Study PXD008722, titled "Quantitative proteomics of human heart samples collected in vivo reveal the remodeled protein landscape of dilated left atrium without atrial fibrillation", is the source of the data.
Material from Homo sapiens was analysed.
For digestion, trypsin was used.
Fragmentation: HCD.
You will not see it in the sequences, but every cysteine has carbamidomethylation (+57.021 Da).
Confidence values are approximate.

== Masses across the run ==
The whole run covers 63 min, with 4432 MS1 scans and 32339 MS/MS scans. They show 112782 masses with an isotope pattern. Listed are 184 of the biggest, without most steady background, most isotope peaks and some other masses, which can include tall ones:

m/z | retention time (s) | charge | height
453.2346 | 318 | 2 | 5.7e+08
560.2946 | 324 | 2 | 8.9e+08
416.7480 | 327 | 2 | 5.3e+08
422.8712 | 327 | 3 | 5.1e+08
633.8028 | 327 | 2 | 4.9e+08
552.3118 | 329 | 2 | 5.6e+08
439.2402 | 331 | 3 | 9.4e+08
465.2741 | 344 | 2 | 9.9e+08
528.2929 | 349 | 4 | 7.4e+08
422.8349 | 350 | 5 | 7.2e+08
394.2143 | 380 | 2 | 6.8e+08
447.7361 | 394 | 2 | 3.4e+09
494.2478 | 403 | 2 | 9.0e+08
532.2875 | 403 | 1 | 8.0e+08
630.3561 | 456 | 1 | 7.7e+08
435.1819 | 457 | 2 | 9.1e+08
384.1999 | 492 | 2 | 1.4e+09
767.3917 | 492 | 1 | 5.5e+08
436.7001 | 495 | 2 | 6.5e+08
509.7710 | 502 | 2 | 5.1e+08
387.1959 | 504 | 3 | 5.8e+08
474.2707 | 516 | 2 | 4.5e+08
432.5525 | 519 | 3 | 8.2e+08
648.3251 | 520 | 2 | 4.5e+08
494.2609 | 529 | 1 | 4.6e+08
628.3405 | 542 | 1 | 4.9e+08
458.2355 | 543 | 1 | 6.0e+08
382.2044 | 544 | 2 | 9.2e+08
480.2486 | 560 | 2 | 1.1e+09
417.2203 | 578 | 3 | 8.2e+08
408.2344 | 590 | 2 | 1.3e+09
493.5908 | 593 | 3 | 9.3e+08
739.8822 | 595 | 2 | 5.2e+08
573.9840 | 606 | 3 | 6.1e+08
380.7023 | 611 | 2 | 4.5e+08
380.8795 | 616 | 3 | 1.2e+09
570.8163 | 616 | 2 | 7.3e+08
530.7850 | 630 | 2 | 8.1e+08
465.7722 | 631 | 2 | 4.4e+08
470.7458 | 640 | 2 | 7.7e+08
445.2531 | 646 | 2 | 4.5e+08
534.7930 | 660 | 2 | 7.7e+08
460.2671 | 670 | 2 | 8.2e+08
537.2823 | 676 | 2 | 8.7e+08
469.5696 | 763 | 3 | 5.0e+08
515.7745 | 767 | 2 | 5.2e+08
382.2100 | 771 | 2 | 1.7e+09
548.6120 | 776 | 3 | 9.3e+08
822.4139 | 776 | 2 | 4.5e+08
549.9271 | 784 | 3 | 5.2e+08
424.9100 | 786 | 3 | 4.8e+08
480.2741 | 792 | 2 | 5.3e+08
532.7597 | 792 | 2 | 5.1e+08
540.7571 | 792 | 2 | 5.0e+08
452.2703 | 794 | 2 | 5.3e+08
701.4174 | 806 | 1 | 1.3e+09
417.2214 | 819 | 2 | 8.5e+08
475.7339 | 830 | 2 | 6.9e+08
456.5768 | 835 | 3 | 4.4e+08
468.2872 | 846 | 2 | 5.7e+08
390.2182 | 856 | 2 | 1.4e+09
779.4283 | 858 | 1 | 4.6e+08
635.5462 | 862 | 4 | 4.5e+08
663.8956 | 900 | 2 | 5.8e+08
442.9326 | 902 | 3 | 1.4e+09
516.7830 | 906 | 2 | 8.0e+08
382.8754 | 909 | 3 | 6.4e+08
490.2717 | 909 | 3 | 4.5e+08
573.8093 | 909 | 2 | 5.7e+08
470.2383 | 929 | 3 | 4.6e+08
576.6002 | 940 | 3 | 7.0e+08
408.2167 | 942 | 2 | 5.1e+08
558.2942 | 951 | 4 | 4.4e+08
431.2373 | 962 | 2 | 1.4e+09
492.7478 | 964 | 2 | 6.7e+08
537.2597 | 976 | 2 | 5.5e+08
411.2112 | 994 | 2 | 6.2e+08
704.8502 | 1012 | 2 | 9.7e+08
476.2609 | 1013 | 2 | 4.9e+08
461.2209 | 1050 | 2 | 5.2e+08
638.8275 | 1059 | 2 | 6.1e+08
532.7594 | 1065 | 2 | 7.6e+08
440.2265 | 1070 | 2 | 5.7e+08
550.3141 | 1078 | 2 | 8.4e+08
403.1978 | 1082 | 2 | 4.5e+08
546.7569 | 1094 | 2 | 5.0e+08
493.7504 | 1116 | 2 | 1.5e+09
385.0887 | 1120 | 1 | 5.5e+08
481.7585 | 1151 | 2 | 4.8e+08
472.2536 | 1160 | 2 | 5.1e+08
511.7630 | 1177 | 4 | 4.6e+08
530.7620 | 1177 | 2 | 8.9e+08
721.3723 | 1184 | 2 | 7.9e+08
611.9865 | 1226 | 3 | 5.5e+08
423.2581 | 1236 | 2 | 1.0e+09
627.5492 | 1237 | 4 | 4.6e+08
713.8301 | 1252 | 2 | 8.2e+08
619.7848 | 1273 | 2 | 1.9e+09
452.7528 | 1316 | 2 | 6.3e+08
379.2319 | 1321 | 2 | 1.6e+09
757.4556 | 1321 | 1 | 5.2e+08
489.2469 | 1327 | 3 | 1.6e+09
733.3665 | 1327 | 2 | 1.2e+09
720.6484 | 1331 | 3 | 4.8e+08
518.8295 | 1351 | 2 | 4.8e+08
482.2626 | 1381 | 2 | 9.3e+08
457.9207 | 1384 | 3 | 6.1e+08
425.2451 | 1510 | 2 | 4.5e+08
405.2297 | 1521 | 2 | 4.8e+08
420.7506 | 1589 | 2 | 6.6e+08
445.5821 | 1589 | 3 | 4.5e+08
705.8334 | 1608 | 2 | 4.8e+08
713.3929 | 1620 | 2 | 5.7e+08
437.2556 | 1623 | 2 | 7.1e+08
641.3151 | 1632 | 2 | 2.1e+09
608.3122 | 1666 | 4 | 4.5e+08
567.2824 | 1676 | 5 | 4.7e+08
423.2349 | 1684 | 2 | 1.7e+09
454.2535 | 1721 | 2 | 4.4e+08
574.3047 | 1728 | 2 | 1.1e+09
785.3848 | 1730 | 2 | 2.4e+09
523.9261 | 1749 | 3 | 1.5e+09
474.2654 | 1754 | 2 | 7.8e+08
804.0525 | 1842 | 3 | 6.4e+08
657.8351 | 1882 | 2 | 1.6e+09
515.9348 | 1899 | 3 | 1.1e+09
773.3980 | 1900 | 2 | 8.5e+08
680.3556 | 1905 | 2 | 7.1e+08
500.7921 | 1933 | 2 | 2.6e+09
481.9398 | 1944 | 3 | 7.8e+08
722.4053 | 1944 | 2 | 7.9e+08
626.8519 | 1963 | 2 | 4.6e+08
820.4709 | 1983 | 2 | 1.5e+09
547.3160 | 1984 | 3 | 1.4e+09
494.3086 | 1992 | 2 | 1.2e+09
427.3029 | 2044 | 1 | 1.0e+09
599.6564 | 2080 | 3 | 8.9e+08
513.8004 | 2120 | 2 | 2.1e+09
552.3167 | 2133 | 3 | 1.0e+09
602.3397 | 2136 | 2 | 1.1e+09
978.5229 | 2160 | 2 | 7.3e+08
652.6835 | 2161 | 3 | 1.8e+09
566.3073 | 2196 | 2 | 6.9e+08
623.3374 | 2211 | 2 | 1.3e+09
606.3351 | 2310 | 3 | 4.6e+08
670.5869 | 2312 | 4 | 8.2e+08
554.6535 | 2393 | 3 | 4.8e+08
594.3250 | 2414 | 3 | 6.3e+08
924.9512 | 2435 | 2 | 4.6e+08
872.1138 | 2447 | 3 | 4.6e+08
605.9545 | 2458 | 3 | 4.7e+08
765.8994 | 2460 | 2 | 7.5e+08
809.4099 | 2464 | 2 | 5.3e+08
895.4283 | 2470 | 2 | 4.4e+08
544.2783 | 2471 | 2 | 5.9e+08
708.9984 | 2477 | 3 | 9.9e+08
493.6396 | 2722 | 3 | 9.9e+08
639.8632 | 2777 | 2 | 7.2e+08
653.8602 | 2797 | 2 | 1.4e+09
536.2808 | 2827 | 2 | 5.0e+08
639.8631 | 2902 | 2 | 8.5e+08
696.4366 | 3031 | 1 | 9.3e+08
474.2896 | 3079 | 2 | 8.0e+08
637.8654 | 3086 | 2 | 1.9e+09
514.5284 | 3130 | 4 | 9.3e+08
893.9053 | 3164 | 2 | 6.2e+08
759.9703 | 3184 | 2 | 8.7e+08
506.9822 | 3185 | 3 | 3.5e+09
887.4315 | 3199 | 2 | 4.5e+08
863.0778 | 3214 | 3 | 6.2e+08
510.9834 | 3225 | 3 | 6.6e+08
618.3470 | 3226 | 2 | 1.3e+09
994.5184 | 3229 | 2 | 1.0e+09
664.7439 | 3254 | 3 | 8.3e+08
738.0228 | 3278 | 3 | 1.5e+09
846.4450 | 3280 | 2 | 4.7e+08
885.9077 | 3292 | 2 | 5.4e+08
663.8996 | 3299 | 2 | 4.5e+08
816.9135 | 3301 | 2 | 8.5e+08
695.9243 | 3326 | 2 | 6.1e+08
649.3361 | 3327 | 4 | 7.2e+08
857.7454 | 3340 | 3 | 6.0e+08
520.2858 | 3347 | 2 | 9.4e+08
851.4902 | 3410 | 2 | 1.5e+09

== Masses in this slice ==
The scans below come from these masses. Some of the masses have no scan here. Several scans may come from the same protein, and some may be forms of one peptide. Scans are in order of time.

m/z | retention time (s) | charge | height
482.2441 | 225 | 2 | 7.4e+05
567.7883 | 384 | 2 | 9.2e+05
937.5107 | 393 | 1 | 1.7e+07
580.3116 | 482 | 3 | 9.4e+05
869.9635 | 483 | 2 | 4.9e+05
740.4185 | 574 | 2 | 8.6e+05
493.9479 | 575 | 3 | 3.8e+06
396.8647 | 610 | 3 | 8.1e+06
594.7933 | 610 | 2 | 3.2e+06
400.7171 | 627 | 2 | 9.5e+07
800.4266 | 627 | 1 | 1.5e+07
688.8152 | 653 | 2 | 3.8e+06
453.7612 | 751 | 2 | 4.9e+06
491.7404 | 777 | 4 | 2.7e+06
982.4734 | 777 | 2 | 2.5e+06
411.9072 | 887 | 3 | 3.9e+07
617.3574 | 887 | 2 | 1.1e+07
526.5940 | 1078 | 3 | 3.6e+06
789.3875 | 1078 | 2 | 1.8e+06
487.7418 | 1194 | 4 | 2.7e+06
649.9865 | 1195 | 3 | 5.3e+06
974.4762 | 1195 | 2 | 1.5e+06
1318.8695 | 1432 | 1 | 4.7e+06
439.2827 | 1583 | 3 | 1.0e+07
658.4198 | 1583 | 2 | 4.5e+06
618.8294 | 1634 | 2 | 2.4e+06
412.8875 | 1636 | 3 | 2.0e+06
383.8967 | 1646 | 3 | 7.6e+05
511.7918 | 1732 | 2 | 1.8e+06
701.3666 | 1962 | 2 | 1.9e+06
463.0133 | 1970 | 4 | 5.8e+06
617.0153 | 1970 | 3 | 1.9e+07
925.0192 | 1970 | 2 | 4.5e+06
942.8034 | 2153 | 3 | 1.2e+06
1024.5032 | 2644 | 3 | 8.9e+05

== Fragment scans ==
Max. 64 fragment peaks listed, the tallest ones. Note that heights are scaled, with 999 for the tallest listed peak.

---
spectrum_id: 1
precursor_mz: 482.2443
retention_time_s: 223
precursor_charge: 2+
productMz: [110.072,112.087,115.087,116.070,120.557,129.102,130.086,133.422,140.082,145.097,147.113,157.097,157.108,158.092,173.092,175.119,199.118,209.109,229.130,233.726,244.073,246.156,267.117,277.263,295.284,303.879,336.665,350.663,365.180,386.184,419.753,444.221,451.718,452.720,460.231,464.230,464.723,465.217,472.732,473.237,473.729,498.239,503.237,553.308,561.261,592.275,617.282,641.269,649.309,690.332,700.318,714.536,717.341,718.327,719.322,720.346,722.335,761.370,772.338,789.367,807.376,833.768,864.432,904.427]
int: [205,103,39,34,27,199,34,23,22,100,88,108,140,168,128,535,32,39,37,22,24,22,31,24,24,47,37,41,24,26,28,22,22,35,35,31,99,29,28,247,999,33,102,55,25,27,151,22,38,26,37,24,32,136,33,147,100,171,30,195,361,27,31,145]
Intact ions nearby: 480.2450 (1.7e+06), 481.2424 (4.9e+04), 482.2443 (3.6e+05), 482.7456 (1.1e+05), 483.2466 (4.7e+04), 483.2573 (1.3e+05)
Peptide call: RSAGMNTAR
Confidence: 99%
Ion assignments:
112.09,immonium R-17
145.10,int(TA-28)
157.11,y1-18
158.09,y1-17
173.09,int(TA)
175.12,y1
229.13,y2-17
246.16,y2
350.66,b7-18(2+)
386.18,b8-18(2+)
444.22,y4-17
473.24,precursor-18(2+)
473.73,precursor-17(2+)
503.24,b5
617.28,b6
649.31,y6
690.33,a7
700.32,b7-18
718.33,b7
720.35,y7
761.37,a8
772.34,b8-17
789.37,b8
807.38,y8

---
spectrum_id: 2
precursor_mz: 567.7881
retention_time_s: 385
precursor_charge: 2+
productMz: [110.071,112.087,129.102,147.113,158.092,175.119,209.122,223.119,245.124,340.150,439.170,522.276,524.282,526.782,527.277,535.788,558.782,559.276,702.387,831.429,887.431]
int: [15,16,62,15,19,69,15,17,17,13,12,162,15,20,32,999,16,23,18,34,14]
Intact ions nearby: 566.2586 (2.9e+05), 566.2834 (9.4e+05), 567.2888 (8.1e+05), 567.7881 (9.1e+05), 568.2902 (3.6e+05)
Peptide call: M[+15.9949]REQQALSR
Confidence: 90%
Ion assignments:
112.09,immonium R-17
158.09,y1-17
175.12,y1
245.12,y2-17
535.79,precursor-64(2+)
558.78,precursor-18(2+)
559.28,precursor-17(2+)
702.39,y6
831.43,y7

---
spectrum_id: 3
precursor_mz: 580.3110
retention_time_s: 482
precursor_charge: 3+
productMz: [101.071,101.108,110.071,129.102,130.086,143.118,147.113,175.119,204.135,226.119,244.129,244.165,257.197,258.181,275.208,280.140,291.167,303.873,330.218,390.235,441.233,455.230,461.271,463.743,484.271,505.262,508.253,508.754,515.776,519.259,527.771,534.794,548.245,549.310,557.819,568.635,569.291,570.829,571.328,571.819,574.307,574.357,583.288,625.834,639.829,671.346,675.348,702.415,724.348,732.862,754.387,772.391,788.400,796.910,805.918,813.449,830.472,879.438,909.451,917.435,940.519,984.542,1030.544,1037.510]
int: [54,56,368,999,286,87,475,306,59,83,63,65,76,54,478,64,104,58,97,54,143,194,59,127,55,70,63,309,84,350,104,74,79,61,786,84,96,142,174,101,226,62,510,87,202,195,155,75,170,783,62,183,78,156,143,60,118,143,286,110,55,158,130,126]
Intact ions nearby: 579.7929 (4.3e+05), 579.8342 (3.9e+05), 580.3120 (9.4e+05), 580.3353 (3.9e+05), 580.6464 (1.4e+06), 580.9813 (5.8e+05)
Peptide call: GLSRQETHQQLADKK
Confidence: 99%
Ion assignments:
101.07,immonium Q
101.11,immonium K
110.07,immonium H
129.10,y1-18
130.09,y1-17
143.12,a2
147.11,y1
244.13,int(DK)
257.20,y2-18
258.18,y2-17
275.21,y2
390.24,y3
455.23,b8(2+)
461.27,y4
484.27,y8(2+)
519.26,b9(2+)
534.79,y9(2+)
574.31,precursor-18(3+)
574.36,y5
583.29,b10(2+)
639.83,b11(2+)
671.35,b6
675.35,b12(2+)
702.42,y6
724.35,b13-17(2+)
732.86,b13(2+)
754.39,b7-18
772.39,b7
788.40,b14-17(2+)
796.91,b14(2+)
813.45,y7-17
830.47,y7
909.45,b8
1037.51,b9

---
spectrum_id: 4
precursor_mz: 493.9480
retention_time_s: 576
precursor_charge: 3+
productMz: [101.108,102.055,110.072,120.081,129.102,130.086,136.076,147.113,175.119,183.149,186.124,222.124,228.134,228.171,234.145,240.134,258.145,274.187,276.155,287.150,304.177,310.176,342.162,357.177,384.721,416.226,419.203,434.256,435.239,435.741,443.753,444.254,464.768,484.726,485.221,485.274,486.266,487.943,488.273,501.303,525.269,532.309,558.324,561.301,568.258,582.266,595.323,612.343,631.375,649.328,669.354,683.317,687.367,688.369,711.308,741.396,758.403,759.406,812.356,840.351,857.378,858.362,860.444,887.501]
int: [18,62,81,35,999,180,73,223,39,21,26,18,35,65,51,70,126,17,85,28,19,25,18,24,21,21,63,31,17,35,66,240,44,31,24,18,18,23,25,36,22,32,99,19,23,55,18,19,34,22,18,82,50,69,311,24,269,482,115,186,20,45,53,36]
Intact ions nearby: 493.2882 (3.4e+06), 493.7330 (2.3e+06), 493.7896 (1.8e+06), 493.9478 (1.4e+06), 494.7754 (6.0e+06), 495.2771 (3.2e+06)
Peptide call: QKLQDVHVAEGKK
Confidence: 99%
Ion assignments:
101.11,immonium K
102.06,immonium E
110.07,immonium H
120.08,b2-18(2+)
129.10,y1-18
130.09,y1-17
147.11,y1
240.13,b2-17
258.15,y5-17(2+)
384.72,y7(2+)
416.23,b7-18(2+)
434.26,y8(2+)
487.94,precursor-18(3+)
488.27,precursor-17(3+)
532.31,y5
595.32,b5-18
612.34,y11(2+)
631.38,y6
Another precursor seems to contribute: VKAEGPGLSK, 2+, precursor 493.29. Ions: b2 228.17, y2 234.15, b5 485.27, y5 501.30, y6 558.32, y7 687.37, y8 758.40

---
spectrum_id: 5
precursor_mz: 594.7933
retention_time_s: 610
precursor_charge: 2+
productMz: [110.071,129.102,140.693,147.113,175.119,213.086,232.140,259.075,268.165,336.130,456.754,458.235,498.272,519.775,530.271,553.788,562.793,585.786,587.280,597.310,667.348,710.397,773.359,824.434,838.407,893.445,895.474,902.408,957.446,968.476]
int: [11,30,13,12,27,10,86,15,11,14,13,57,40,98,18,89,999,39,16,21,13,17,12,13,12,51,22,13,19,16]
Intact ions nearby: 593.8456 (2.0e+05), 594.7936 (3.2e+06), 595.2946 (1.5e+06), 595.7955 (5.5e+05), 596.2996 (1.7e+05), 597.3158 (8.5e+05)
Peptide call: EM[+15.9949]ANLRPEGR
Confidence: 99%
Ion assignments:
175.12,y1
213.09,b2-64
232.14,y2
259.08,b2-18
456.75,y8(2+)
458.24,y4
498.27,y9-64(2+)
530.27,y9(2+)
562.79,precursor-64(2+)
585.79,precursor-18(2+)
597.31,y5-17
667.35,b6-64
710.40,y6-17
824.43,y7-17
893.45,b8-64
895.47,y8-17
957.45,b8

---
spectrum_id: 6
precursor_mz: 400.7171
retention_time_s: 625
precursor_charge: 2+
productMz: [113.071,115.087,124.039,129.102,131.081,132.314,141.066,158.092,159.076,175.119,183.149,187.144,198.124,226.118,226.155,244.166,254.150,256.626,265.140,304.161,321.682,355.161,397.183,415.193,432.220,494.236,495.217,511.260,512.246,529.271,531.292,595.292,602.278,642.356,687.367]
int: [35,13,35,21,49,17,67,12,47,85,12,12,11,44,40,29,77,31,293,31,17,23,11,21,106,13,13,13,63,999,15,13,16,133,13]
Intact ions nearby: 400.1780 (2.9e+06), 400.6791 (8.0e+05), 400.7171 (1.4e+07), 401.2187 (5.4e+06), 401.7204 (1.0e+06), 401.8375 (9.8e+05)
Peptide call: GTLPQER
Confidence: 98%
Ion assignments:
131.08,a2
141.07,b2-18
158.09,y1-17
159.08,b2
175.12,y1
198.12,int(PQ-28)
226.12,int(PQ)
244.17,a3
254.15,b3-18
256.63,y4-17(2+)
265.14,y4(2+)
304.16,y2
321.68,y5(2+)
355.16,int(PQE)
415.19,y3-17
432.22,y3
511.26,y4-18
512.25,y4-17
529.27,y4
642.36,y5

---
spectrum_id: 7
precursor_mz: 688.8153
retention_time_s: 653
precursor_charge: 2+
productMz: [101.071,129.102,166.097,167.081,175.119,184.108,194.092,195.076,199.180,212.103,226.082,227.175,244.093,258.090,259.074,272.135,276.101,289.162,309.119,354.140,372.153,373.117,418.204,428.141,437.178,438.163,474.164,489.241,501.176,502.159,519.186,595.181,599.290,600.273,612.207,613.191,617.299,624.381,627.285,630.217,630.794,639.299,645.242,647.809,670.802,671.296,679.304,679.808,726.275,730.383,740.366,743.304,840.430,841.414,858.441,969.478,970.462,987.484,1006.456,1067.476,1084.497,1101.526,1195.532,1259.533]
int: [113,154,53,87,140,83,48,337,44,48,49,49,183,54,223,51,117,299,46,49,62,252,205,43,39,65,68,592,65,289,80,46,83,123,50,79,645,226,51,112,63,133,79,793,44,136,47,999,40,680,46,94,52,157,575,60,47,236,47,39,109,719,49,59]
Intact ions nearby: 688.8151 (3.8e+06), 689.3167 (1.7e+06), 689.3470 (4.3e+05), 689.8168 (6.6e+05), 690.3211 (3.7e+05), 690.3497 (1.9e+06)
Peptide call: QM[+15.9949]NEQLQAENR
Confidence: 99%
Ion assignments:
101.07,a1
175.12,y1
212.10,b2-64
226.08,int(NE-18)
244.09,int(NE)
258.09,b2-18
259.07,b2-17
272.14,y2-17
276.10,b2
289.16,y2
354.14,int(NEQ-18)
372.15,int(NEQ)
373.12,b3-17
418.20,y3
489.24,y4
501.18,b4-18
502.16,b4-17
519.19,b4
599.29,y5-18
600.27,y5-17
617.30,y5
630.22,b5-17
679.81,precursor-18(2+)
730.38,y6
743.30,b6-17
840.43,y7-18
841.41,y7-17
858.44,y7
969.48,y8-18
970.46,y8-17
987.48,y8
1084.50,y9-17
1101.53,y9

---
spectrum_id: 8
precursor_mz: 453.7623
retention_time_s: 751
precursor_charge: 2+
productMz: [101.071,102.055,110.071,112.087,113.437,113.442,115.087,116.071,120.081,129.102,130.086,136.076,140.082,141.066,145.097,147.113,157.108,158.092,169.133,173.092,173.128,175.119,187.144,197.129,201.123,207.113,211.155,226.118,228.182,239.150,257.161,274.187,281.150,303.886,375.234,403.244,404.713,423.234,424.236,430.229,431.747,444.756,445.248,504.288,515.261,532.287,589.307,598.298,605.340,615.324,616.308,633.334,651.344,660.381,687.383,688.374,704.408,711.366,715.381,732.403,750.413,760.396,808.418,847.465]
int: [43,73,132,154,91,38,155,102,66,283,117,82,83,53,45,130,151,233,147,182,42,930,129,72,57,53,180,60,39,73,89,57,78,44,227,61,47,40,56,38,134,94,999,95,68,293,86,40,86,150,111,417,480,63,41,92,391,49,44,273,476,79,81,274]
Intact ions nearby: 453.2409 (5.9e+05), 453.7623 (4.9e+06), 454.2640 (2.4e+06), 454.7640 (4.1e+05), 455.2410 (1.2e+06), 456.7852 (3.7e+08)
Peptide call: RVFETVR
Confidence: 99%
Ion assignments:
102.06,immonium E
112.09,immonium R-17
120.08,immonium F
157.11,y1-18
158.09,y1-17
173.13,int(TV-28)
175.12,y1
201.12,int(TV)
228.18,a2
239.15,b2-17
257.16,y2-17
274.19,y2
375.23,y3
403.24,b3
444.76,precursor-18(2+)
445.25,precursor-17(2+)
515.26,b4-17
532.29,b4
605.34,a5
615.32,b5-18
616.31,b5-17
633.33,b5
651.34,y5
704.41,a6
715.38,b6-17
732.40,b6
750.41,y6

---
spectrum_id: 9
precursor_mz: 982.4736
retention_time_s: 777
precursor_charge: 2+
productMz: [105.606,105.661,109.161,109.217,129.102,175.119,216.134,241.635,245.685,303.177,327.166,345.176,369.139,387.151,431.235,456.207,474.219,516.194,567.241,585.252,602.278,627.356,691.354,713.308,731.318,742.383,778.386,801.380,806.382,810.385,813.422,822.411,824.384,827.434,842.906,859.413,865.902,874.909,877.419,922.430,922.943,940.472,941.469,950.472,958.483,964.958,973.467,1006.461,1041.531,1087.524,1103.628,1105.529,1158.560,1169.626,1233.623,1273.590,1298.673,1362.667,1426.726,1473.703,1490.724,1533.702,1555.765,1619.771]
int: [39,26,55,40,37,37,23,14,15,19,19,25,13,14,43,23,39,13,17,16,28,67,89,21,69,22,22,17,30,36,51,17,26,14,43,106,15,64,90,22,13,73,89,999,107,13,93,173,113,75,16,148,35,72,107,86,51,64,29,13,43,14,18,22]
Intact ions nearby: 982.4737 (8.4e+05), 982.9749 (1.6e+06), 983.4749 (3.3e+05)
Peptide call: SKEEQEKVEADM[+15.9949]IQQR
Confidence: 99%
Ion assignments:
175.12,y1
216.13,b2
303.18,y2
327.17,b3-18
345.18,b3
369.14,int(EEQ-18)
387.15,int(EEQ)
431.24,y3
456.21,b4-18
474.22,b4
516.19,int(EEQE)
585.25,b5-17
602.28,b5
627.36,y5-64
691.35,y5
713.31,b6-18
731.32,b6
742.38,y6-64
778.39,y13-64(2+)
801.38,y13-18(2+)
806.38,y6
810.39,y13(2+)
813.42,y7-64
842.91,y14-64(2+)
859.41,b7
865.90,y14-18(2+)
874.91,y14(2+)
877.42,y7
940.47,b8-18
950.47,precursor-64(2+)
958.48,b8
973.47,precursor-18(2+)
1006.46,y8
1041.53,y9-64
1087.52,b9
1105.53,y9
1158.56,b10
1169.63,y10-64
1233.62,y10
1273.59,b11
1298.67,y11-64
1362.67,y11
1426.73,y12-64
1473.70,y12-17
1490.72,y12
1533.70,b13
1555.77,y13-64
1619.77,y13

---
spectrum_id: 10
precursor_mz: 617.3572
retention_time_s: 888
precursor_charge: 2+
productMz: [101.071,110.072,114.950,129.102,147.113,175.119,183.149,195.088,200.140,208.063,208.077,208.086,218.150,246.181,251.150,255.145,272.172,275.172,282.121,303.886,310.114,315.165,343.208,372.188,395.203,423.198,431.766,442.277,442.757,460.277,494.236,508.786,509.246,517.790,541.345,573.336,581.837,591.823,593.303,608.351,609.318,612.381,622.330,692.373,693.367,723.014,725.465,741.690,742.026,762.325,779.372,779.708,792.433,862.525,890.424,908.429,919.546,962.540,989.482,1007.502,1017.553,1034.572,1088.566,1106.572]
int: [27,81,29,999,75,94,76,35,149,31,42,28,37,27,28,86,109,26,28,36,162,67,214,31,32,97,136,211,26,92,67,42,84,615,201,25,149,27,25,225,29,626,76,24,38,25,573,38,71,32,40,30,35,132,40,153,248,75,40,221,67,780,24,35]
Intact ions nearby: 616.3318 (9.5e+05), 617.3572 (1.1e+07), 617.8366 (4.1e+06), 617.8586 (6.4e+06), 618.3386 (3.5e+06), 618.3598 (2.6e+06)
Peptide call: AKN[+0.9840]GHLAVVAPR
Confidence: 99%
Ion assignments:
110.07,immonium H
175.12,y1
195.09,int(GH)
200.14,b2
251.15,int(HL)
255.15,y2-17
272.17,y2
310.11,int(N[+0.9840]GH)
315.17,b3
343.21,y3
372.19,b4
423.20,int(N[+0.9840]GHL)
431.77,y8(2+)
442.28,y4
460.28,y9(2+)
509.25,b5
517.79,y10(2+)
541.35,y5
581.84,y11(2+)
608.35,precursor-18(2+)
612.38,y6
622.33,b6
693.37,b7
725.47,y7
792.43,b8
862.53,y8
919.55,y9
962.54,b10
1017.55,y10-17
1034.57,y10

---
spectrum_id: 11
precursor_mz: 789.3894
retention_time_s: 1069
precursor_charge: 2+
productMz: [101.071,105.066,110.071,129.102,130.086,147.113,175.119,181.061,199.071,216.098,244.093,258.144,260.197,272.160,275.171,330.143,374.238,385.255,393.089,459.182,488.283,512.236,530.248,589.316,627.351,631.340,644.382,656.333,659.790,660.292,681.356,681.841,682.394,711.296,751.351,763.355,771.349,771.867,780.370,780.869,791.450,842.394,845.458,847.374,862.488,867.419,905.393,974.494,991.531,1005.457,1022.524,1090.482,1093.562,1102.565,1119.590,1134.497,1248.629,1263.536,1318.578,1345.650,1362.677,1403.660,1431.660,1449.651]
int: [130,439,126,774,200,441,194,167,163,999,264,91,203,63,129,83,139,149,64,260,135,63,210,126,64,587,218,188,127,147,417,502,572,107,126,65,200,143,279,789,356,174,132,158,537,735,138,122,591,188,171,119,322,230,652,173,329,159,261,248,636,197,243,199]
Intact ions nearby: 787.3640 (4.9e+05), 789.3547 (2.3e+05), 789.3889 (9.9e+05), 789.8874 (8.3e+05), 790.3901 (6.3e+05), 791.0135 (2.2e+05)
Peptide call: SQNEQEAFRNNLK
Confidence: 99%
Ion assignments:
101.07,immonium Q
129.10,y1-18
130.09,y1-17
147.11,y1
199.07,b2-17
216.10,b2
244.09,int(NE)
260.20,y2
330.14,b3
374.24,y3
459.18,b4
488.28,y4
627.35,y5-17
644.38,y5
659.79,b11(2+)
660.29,b11(2+)+i
681.84,y11(2+)
780.87,precursor-17(2+)
791.45,y6
845.46,y7-17
862.49,y7
991.53,y8
1090.48,b9
1102.57,y9-17
1119.59,y9
1248.63,y10
1318.58,b11
1345.65,y11-17
1362.68,y11
1403.66,a12
1431.66,b12

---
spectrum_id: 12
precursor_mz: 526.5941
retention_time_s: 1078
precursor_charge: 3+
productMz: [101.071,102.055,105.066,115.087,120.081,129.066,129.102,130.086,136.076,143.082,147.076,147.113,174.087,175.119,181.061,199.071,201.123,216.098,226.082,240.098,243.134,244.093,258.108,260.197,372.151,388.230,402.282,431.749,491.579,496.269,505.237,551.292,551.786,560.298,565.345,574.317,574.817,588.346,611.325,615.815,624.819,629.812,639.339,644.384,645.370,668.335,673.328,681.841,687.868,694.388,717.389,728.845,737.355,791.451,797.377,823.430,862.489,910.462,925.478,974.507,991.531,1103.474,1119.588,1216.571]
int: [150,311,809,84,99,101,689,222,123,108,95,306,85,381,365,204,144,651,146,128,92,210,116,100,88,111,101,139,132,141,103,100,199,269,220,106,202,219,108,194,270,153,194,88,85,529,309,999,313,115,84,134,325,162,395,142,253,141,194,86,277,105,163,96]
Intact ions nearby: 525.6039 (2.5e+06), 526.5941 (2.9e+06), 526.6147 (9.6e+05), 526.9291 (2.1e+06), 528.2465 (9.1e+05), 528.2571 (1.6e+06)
The same neutral mass as scan 11, in a different charge state and at about the same time. Recurring here: that scan's y1, y2, y5, y6, y7, y8, y9 and y11(2+).
Peptide call: SQNEQEAFRNNLK
Confidence: 99%
Ion assignments:
101.07,immonium Q
102.06,immonium E
120.08,immonium F
129.10,y1-18
130.09,y1-17
147.11,y1
199.07,b2-17
216.10,b2
226.08,int(NE-18)
240.10,int(EQ-18)
244.09,int(NE)
258.11,int(EQ)
260.20,y2
372.15,int(QNE)
431.75,y7(2+)
496.27,y8(2+)
551.29,y9-18(2+)
551.79,y9-17(2+)
560.30,y9(2+)
615.82,y10-18(2+)
624.82,y10(2+)
644.38,y5
673.33,y11-17(2+)
681.84,y11(2+)
737.36,y12-17(2+)
791.45,y6
862.49,y7
974.51,y8-17
991.53,y8
1119.59,y9

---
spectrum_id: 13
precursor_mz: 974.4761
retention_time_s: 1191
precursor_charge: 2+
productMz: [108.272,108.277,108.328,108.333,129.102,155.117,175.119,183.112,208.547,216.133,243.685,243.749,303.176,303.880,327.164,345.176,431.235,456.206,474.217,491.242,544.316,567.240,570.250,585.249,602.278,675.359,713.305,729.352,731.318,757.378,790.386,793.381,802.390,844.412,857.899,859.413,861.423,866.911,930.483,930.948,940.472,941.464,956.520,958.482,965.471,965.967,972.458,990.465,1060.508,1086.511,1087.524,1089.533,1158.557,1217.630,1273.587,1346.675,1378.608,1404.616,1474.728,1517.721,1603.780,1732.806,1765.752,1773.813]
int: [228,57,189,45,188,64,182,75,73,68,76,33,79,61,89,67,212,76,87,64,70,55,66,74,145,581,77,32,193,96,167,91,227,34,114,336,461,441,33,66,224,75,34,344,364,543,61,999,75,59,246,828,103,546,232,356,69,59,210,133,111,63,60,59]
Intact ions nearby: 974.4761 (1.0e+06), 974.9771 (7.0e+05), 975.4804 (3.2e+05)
Compared with scan 9, this peptide measures about 16.00 Da lighter. Shared peaks include that scan's b7, b8, b9, b10, b11, y1, y2 and y3. Moved by the same mass: that scan's b13 to 1517.72, y5 to 675.36, y6 to 790.39, y7 to 861.42, y8 to 990.47.
Peptide call: SKEEQEKVEADMIQQR
Confidence: 99%
Ion assignments:
175.12,y1
216.13,b2
303.18,y2
327.16,b3-18
345.18,b3
431.24,y3
456.21,b4-18
474.22,b4
544.32,y4
585.25,b5-17
602.28,b5
675.36,y5
713.31,b6-18
729.35,y12-17(2+)
731.32,b6
790.39,y6
793.38,y13-18(2+)
802.39,y13(2+)
857.90,y14-18(2+)
859.41,b7
861.42,y7
866.91,y14(2+)
930.48,a8
930.95,y15(2+)
940.47,b8-18
941.46,b8-17
958.48,b8
965.47,precursor-18(2+)
965.97,precursor-17(2+)
972.46,y8-18
990.47,y8
1087.52,b9
1089.53,y9
1158.56,b10
1217.63,y10
1273.59,b11
1346.68,y11
1404.62,b12
1474.73,y12
1517.72,b13
1603.78,y13
1732.81,y14
1773.81,b15

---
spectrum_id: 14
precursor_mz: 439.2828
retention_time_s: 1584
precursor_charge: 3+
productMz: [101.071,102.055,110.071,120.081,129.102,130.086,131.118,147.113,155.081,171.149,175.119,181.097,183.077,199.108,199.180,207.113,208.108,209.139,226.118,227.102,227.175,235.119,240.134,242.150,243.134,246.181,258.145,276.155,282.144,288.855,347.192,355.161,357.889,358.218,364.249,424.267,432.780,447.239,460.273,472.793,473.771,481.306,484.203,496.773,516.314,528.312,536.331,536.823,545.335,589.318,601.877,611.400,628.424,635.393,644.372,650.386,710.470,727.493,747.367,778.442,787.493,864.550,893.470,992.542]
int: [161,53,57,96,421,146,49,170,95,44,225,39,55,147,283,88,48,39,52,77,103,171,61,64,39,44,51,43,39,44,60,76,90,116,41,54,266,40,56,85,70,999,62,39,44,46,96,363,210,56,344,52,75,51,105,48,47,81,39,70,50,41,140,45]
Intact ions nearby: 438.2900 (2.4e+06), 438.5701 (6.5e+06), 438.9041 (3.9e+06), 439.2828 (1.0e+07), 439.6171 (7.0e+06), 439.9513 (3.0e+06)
Peptide call: ILQPHVIALRR
Confidence: 99%
Ion assignments:
101.07,immonium Q
110.07,immonium H
175.12,y1
199.18,a2
226.12,int(QP)
227.18,b2
235.12,int(PH)
242.15,int(LQ)
364.25,y6(2+)
424.27,y7-17(2+)
432.78,y7(2+)
472.79,y8-17(2+)
481.31,y8(2+)
536.82,y9-17(2+)
545.34,y9(2+)
601.88,y10(2+)
611.40,y5-17
628.42,y5
710.47,y6-17
727.49,y6
864.55,y7

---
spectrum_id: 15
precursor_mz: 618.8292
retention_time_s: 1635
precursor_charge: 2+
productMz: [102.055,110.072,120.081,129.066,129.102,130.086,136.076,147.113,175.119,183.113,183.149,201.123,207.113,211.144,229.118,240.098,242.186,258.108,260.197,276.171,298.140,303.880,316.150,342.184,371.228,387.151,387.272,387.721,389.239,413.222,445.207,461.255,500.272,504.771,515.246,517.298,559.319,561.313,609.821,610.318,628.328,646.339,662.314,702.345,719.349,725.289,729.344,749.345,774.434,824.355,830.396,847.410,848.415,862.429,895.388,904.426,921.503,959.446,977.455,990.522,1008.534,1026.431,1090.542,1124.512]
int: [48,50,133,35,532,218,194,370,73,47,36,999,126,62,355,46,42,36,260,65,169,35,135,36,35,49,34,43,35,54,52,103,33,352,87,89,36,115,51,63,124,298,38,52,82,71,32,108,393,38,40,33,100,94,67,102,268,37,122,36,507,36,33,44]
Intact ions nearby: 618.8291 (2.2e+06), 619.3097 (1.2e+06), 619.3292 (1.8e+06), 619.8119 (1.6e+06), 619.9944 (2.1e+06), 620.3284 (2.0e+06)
Peptide call: DLSFKEQELK
Confidence: 99%
Ion assignments:
102.06,immonium E
120.08,immonium F
129.10,y1-18
130.09,y1-17
147.11,y1
201.12,a2
229.12,b2
240.10,int(EQ-18)
242.19,y2-18
258.11,int(EQ)
260.20,y2
276.17,int(FK)
298.14,b3-18
316.15,b3
371.23,y3-18
387.15,int(EQE)
387.72,y6(2+)
389.24,y3
445.21,b4-18
461.26,y7(2+)
500.27,y4-17
504.77,y8(2+)
515.25,int(KEQE)
517.30,y4
561.31,y9(2+)
609.82,precursor-18(2+)
610.32,precursor-17(2+)
628.33,y5-18
646.34,y5
702.35,b6-18
774.43,y6
830.40,b7-18
848.42,b7
921.50,y7
959.45,b8-18
977.46,b8
990.52,y8-18
1008.53,y8
1090.54,b9

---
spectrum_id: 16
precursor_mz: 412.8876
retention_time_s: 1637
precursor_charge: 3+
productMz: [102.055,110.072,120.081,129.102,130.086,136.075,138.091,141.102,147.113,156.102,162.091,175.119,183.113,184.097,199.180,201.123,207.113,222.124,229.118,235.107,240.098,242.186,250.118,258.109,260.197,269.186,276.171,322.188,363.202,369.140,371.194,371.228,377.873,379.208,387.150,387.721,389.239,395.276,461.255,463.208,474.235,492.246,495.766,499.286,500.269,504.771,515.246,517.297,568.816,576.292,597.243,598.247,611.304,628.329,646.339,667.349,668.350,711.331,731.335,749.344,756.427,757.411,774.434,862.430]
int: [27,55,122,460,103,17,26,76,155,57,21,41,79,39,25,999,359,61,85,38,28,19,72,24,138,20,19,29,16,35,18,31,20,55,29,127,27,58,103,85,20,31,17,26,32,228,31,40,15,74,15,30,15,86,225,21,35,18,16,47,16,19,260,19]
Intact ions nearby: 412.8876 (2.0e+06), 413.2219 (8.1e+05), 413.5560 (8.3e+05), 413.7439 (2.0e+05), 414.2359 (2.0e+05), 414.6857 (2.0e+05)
The same neutral mass as scan 15, at another charge and at about the same time. Recurring here: scan 15's y2, y3, y4, y5, y6, y6(2+), y7(2+) and y8(2+).
Peptide call: DLSFKEQELK
Confidence: 99%
Ion assignments:
102.06,immonium E
120.08,immonium F
129.10,y1-18
130.09,y1-17
147.11,y1
201.12,a2
207.11,int(SF-28)
229.12,b2
235.11,int(SF)
240.10,int(EQ-18)
242.19,y2-18
258.11,int(EQ)
260.20,y2
276.17,int(FK)
363.20,int(SFK)
369.14,int(EQE-18)
371.19,int(QEL)
371.23,y3-18
379.21,y6-17(2+)
387.15,int(EQE)
387.72,y6(2+)
389.24,y3
461.26,y7(2+)
492.25,int(SFKE)
495.77,y8-18(2+)
499.29,y4-18
500.27,y4-17
504.77,y8(2+)
515.25,int(KEQE)
517.30,y4
628.33,y5-18
646.34,y5
756.43,y6-18
757.41,y6-17
774.43,y6

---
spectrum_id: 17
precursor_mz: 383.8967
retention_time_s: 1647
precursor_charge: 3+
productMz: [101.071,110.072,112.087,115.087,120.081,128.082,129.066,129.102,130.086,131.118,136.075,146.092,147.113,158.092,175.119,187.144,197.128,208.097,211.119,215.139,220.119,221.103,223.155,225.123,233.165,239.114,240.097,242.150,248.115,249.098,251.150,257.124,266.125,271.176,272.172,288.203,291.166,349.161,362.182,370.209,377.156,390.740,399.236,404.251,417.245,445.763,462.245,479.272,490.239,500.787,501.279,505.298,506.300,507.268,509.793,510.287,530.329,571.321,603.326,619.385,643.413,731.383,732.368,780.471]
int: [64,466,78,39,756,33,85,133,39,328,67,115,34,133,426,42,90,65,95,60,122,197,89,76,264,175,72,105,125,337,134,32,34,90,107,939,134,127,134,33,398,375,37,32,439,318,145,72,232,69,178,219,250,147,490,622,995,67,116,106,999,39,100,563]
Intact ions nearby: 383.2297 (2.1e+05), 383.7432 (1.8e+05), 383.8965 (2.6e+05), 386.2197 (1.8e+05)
Peptide call: LQQHLLEIR
Confidence: 99%
Ion assignments:
101.07,immonium Q
110.07,immonium H
112.09,immonium R-17
158.09,y1-17
175.12,y1
223.16,int(HL-28)
225.12,b2-17
242.15,b2
251.15,int(HL)
257.12,int(QQ)
266.13,int(QH)
271.18,y2-17
288.20,y2
370.21,b3
390.74,y6(2+)
399.24,y3-18
417.25,y3
445.76,y7-18(2+)
479.27,a4
490.24,b4-17
507.27,b4
509.79,y8-18(2+)
510.29,y8-17(2+)
530.33,y4
603.33,b5-17
643.41,y5
780.47,y6

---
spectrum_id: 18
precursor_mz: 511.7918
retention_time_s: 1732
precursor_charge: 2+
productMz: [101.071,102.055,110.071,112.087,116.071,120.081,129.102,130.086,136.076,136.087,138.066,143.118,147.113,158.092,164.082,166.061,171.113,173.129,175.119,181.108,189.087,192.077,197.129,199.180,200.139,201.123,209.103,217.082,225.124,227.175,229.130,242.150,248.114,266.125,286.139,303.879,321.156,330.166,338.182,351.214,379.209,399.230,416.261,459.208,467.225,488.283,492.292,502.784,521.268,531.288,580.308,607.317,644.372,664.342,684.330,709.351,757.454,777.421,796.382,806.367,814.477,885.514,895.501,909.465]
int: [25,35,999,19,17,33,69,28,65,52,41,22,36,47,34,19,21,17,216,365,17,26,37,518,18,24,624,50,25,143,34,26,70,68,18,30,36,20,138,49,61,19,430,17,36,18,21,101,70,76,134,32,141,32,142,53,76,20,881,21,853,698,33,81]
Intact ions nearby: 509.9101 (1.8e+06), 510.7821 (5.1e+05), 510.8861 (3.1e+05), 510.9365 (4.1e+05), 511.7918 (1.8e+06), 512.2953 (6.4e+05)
Peptide call: HAGLLDGLAR
Confidence: 99%
Ion assignments:
110.07,immonium H
112.09,immonium R-17
143.12,int(GL-28)
158.09,y1-17
171.11,int(GL)
175.12,y1
181.11,a2
209.10,b2
229.13,y2-17
242.15,int(AGL)
248.11,b3-18
266.13,b3
286.14,int(LDG)
351.21,a4
379.21,b4
399.23,y4-17
416.26,y4
492.29,b5
502.78,precursor-18(2+)
531.29,y5
607.32,b6
644.37,y6
664.34,b7
757.45,y7
777.42,b8
814.48,y8
885.51,y9
Another precursor seems to contribute: LISEIEYR, 2+, precursor 511.78. Ions: b2 227.18, y2 338.18, y3 467.23, y4 580.31, y5 709.35, y6 796.38, y7 909.47

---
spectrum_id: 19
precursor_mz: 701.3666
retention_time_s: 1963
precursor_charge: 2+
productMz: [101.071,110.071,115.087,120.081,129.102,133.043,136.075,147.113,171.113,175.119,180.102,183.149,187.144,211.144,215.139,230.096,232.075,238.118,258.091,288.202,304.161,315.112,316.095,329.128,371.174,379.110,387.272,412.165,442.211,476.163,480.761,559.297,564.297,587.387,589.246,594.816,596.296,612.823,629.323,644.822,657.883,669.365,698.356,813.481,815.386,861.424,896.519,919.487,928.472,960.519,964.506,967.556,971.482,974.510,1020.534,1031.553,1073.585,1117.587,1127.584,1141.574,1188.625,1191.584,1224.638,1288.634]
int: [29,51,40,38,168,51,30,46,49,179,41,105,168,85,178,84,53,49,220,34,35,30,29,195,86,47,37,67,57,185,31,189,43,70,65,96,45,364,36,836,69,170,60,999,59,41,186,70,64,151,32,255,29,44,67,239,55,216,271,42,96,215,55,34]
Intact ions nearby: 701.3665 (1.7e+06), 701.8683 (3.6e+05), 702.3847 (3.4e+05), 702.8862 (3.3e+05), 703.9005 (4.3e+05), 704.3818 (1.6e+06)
Peptide call: IPCAM[+15.9949]PETVVIR
Confidence: 99%
Ion assignments:
133.04,immonium C(cam)
175.12,y1
183.15,a2
211.14,b2
230.10,int(PC-28)
232.08,int(CA)
258.09,int(PC)
288.20,y2
329.13,int(PCA)
371.17,b3
379.11,int(CAM[+15.9949])
387.27,y3
442.21,b4
476.16,int(PCAM[+15.9949])
480.76,y8(2+)
564.30,y10-64(2+)
587.39,y5
589.25,b5
596.30,y10(2+)
612.82,y11-64(2+)
644.82,y11(2+)
669.37,precursor-64(2+)
813.48,y7
896.52,y8-64
960.52,y8
967.56,y9-64
1031.55,y9
1127.58,y10-64
1191.58,y10
1224.64,y11-64
1288.63,y11
Another precursor seems to contribute: TLAPTWEELSKK, 2+, precursor 701.88. Ions: y1 147.11, b2 215.14, y7 919.49, y8 1020.53, y9 1117.59, y10 1188.63

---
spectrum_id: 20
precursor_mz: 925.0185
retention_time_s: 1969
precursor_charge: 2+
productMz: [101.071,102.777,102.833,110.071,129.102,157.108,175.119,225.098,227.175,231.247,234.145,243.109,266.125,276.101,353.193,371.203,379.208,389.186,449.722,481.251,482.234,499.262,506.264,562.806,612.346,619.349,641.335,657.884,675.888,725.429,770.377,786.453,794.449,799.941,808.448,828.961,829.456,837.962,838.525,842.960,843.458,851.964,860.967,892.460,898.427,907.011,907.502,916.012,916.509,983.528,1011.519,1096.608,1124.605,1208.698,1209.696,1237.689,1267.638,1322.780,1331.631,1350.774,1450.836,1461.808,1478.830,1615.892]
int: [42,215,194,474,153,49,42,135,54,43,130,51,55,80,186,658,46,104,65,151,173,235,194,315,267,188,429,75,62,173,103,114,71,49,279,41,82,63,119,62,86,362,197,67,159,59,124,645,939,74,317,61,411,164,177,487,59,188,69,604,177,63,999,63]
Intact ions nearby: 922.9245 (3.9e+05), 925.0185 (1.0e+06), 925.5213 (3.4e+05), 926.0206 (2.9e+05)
Peptide call: RQQLDEQILLLQHSK
Confidence: 99%
Ion assignments:
101.07,immonium Q
110.07,immonium H
129.10,y1-18
225.10,int(HS)
227.18,int(IL)
234.15,y2
266.13,int(QH)
353.19,y3-18
371.20,y3
379.21,int(LQH)
449.72,b7(2+)
481.25,y4-18
482.23,y4-17
499.26,y4
506.26,b8(2+)
562.81,b9(2+)
612.35,y5
619.35,b10(2+)
641.34,b5
675.89,b11(2+)
725.43,y6
770.38,b6
799.94,b13-17(2+)
808.45,b13(2+)
837.96,y14-18(2+)
842.96,b14-18(2+)
843.46,b14-17(2+)
851.96,b14(2+)
916.01,precursor-18(2+)
916.51,precursor-17(2+)
983.53,a8
1011.52,b8
1096.61,a9
1124.61,b9
1208.70,y10
1209.70,a10
1237.69,b10
1322.78,a11
1350.77,b11
1450.84,a12
1461.81,b12-17
1478.83,b12
1615.89,b13

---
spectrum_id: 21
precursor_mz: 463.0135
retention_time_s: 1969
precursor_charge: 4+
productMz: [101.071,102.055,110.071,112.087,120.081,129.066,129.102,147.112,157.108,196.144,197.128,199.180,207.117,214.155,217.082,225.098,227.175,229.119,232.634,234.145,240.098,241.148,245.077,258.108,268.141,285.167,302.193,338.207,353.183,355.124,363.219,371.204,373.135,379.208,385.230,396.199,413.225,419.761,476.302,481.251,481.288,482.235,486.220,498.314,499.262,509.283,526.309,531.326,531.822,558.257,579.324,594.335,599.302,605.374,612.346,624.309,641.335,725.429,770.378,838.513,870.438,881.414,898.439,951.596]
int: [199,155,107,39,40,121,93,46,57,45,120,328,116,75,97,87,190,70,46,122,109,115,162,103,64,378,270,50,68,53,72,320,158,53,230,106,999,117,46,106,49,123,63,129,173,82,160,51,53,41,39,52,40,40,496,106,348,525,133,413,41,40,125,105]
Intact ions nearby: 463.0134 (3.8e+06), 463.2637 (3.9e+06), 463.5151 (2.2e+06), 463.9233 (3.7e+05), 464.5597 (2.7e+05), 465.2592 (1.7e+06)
The same neutral mass as scan 20, in a different charge state and at about the same time. Recurring here: scan 20's b5, b6, y2, y3, y4, y5 and y6.
Peptide call: RQQLDEQILLLQHSK
Confidence: 99%
Ion assignments:
101.07,immonium Q
102.06,immonium E
110.07,immonium H
112.09,immonium R-17
129.10,y1-18
147.11,y1
199.18,int(IL-28)
207.12,b3(2+)
217.08,int(DE-28)
225.10,int(HS)
227.18,int(IL)
229.12,int(LD)
234.15,y2
240.10,int(EQ-18)
245.08,int(DE)
258.11,int(EQ)
268.14,b2-17
285.17,b2
355.12,int(DEQ-18)
363.22,y6(2+)
371.20,y3
373.14,int(DEQ)
379.21,int(LQH)
385.23,a3
396.20,b3-17
413.23,b3
419.76,y7(2+)
476.30,y8(2+)
481.25,y4-18
482.24,y4-17
486.22,int(QLDE)
498.31,a4
499.26,y4
509.28,b4-17
526.31,b4
531.33,y9-18(2+)
531.82,y9-17(2+)
594.34,y5-18
612.35,y5
624.31,b5-17
641.34,b5
725.43,y6
770.38,b6
838.51,y7
870.44,a7
881.41,b7-17
898.44,b7
951.60,y8

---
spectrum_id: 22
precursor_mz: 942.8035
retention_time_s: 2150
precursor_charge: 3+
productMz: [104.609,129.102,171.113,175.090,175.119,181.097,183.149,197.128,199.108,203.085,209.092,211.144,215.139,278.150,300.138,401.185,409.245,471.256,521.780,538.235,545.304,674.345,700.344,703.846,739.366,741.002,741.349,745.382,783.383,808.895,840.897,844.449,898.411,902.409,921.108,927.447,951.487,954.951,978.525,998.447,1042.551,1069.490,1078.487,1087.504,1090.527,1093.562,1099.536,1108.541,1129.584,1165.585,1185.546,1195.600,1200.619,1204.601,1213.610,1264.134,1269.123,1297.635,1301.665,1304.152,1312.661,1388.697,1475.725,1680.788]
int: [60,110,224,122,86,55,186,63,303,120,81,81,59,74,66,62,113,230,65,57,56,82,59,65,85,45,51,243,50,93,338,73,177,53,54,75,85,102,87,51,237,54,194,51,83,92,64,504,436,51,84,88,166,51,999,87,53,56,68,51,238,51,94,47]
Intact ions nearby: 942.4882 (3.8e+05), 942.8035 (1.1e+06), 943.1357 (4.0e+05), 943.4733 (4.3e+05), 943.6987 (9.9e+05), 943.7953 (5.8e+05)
Peptide call: MAPTPIPTRSPSDSSTASTPVAEQIER
Confidence: 99%
Ion assignments:
171.11,int(VA)
175.09,a2
175.12,y1
181.10,int(PT-18)
183.15,int(PI-28)
197.13,int(PV)
199.11,int(PT)
203.09,b2
211.14,int(PI)
300.14,b3
401.19,b4
409.25,int(PTPI)
471.26,y8(2+)
521.78,y9(2+)
545.30,y4
674.35,y5
745.38,y6
840.90,b17-17(2+)
844.45,y7
1042.55,y9
1099.54,y21-18(2+)
1108.54,y21(2+)
1129.58,y10
1200.62,y11
1204.60,y23-18(2+)
1213.61,y23(2+)
1264.13,y24(2+)
1301.67,y12
1304.15,y25-17(2+)
1312.66,y25(2+)
1388.70,y13
1475.73,y14
1680.79,b17-17

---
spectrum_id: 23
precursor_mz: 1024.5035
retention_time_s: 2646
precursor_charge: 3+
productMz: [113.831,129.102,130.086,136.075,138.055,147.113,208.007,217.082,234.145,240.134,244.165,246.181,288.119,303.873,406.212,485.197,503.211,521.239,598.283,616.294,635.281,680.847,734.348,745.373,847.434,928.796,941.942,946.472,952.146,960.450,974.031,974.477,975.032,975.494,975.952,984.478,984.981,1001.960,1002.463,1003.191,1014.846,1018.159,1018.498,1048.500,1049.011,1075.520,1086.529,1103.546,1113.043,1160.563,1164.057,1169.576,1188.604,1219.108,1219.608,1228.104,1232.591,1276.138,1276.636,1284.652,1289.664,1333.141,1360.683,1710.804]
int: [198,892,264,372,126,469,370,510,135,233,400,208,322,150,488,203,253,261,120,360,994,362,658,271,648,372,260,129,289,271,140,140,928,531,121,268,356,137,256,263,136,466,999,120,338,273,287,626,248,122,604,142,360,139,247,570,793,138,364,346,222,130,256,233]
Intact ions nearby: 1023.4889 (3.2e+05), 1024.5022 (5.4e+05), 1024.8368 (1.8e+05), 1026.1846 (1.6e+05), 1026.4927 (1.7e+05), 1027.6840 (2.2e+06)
Peptide call: SEASQLKTETITYEEKEQQLVNDCVK picked at isotope +1
Confidence: 99%
Ion assignments:
129.10,y1-18
130.09,y1-17
136.08,immonium Y
147.11,y1
217.08,b2
246.18,y2
288.12,b3
406.21,y3
485.20,b5-18
503.21,b5
521.24,y4
598.28,b6-18
616.29,b6
635.28,y5
680.85,y11(2+)
734.35,y6
745.37,y12(2+)
847.43,y7
941.94,y15(2+)
952.15,y24(3+)
974.48,b9
975.49,y8
975.95,b17-17(2+)
984.48,b17(2+)
984.98,b17(2+)+i
1018.16,precursor-18(3+)
1018.50,precursor-17(3+)
1048.50,b18(2+)
1049.01,y17(2+)
1075.52,b10
1086.53,y9-17
1103.55,y9
1160.56,b20-17(2+)
1164.06,y19(2+)
1188.60,b11
1219.11,y20-18(2+)
1219.61,y20-18(2+)+i
1228.10,y20(2+)
1232.59,y10
1276.14,y21-17(2+)
1276.64,y21-17(2+)+i
1284.65,y21(2+)
1289.66,b12
1333.14,b23(2+)
1360.68,y11
1710.80,b15

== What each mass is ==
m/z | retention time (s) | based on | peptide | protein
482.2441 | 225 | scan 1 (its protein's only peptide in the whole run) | RSAGMNTAR | WARS2 (rests on one peptide)
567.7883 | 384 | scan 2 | M[+15.9949]REQQALSR | COLGALT1
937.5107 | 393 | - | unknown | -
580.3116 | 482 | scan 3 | GLSRQETHQQLADKK | MRPS5
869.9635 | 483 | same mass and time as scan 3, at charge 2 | GLSRQETHQQLADKK | MRPS5
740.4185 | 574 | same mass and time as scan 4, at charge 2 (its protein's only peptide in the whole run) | QKLQDVHVAEGKK | MYLK (rests on one peptide)
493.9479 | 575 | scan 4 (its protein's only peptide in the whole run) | QKLQDVHVAEGKK | MYLK (rests on one peptide)
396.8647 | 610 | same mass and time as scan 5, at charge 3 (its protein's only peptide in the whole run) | EM[+15.9949]ANLRPEGR | RAB3GAP1 (rests on one peptide)
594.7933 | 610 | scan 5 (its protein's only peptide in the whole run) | EM[+15.9949]ANLRPEGR | RAB3GAP1 (rests on one peptide)
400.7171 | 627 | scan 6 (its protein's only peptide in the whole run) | GTLPQER | ADHFE1 (rests on one peptide)
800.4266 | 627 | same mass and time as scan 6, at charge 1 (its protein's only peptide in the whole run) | GTLPQER | ADHFE1 (rests on one peptide)
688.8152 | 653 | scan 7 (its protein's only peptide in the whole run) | QM[+15.9949]NEQLQAENR | PPP1R12B (rests on one peptide)
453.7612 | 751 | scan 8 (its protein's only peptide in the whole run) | RVFETVR | TRAK1 (rests on one peptide)
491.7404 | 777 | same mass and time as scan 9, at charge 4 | SKEEQEKVEADM[+15.9949]IQQR | MRPS5
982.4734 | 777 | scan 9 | SKEEQEKVEADM[+15.9949]IQQR | MRPS5
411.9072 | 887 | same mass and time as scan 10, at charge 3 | AKN[+0.9840]GHLAVVAPR | MYO1C
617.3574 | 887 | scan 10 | AKN[+0.9840]GHLAVVAPR | MYO1C
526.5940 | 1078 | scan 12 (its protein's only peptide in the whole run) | SQNEQEAFRNNLK | HOMER1 (rests on one peptide)
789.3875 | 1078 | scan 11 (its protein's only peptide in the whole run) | SQNEQEAFRNNLK | HOMER1 (rests on one peptide)
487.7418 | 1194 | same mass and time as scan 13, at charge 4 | SKEEQEKVEADMIQQR | MRPS5
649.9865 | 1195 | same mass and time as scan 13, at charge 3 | SKEEQEKVEADMIQQR | MRPS5
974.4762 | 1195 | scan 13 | SKEEQEKVEADMIQQR | MRPS5
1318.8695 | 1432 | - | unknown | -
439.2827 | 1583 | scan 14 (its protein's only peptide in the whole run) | ILQPHVIALRR | VPS13A (rests on one peptide)
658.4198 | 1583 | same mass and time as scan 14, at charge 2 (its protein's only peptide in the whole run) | ILQPHVIALRR | VPS13A (rests on one peptide)
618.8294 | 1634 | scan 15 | DLSFKEQELK | MAP3K20
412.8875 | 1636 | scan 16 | DLSFKEQELK | MAP3K20
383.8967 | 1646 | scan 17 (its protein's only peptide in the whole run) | LQQHLLEIR | CCDC85C (rests on one peptide)
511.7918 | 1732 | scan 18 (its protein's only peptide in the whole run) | HAGLLDGLAR | SCARA5 (rests on one peptide)
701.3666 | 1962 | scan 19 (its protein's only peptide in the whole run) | IPCAM[+15.9949]PETVVIR | ANK1 (rests on one peptide)
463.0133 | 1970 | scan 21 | RQQLDEQILLLQHSK | PALM2AKAP2
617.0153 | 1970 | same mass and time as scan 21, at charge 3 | RQQLDEQILLLQHSK | PALM2AKAP2
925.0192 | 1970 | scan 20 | RQQLDEQILLLQHSK | PALM2AKAP2
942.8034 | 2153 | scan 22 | MAPTPIPTRSPSDSSTASTPVAEQIER | DBN1
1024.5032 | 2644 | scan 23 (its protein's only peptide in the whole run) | SEASQLKTETITYEEKEQQLVNDCVK picked at isotope +1 | TRAK1 (rests on one peptide)

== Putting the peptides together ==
- Scans 3, 9 and 13: 2 peptides of Small ribosomal subunit protein uS5m (MRPS5, P82675). These scans cover residues 161-176 and 352-366 of its 430 residues.
- Scans 8 and 23: 2 peptides of Trafficking kinesin-binding protein 1 (TRAK1, Q9UPV9). These scans cover residues 229-254 and 401-407 of its 953 residues.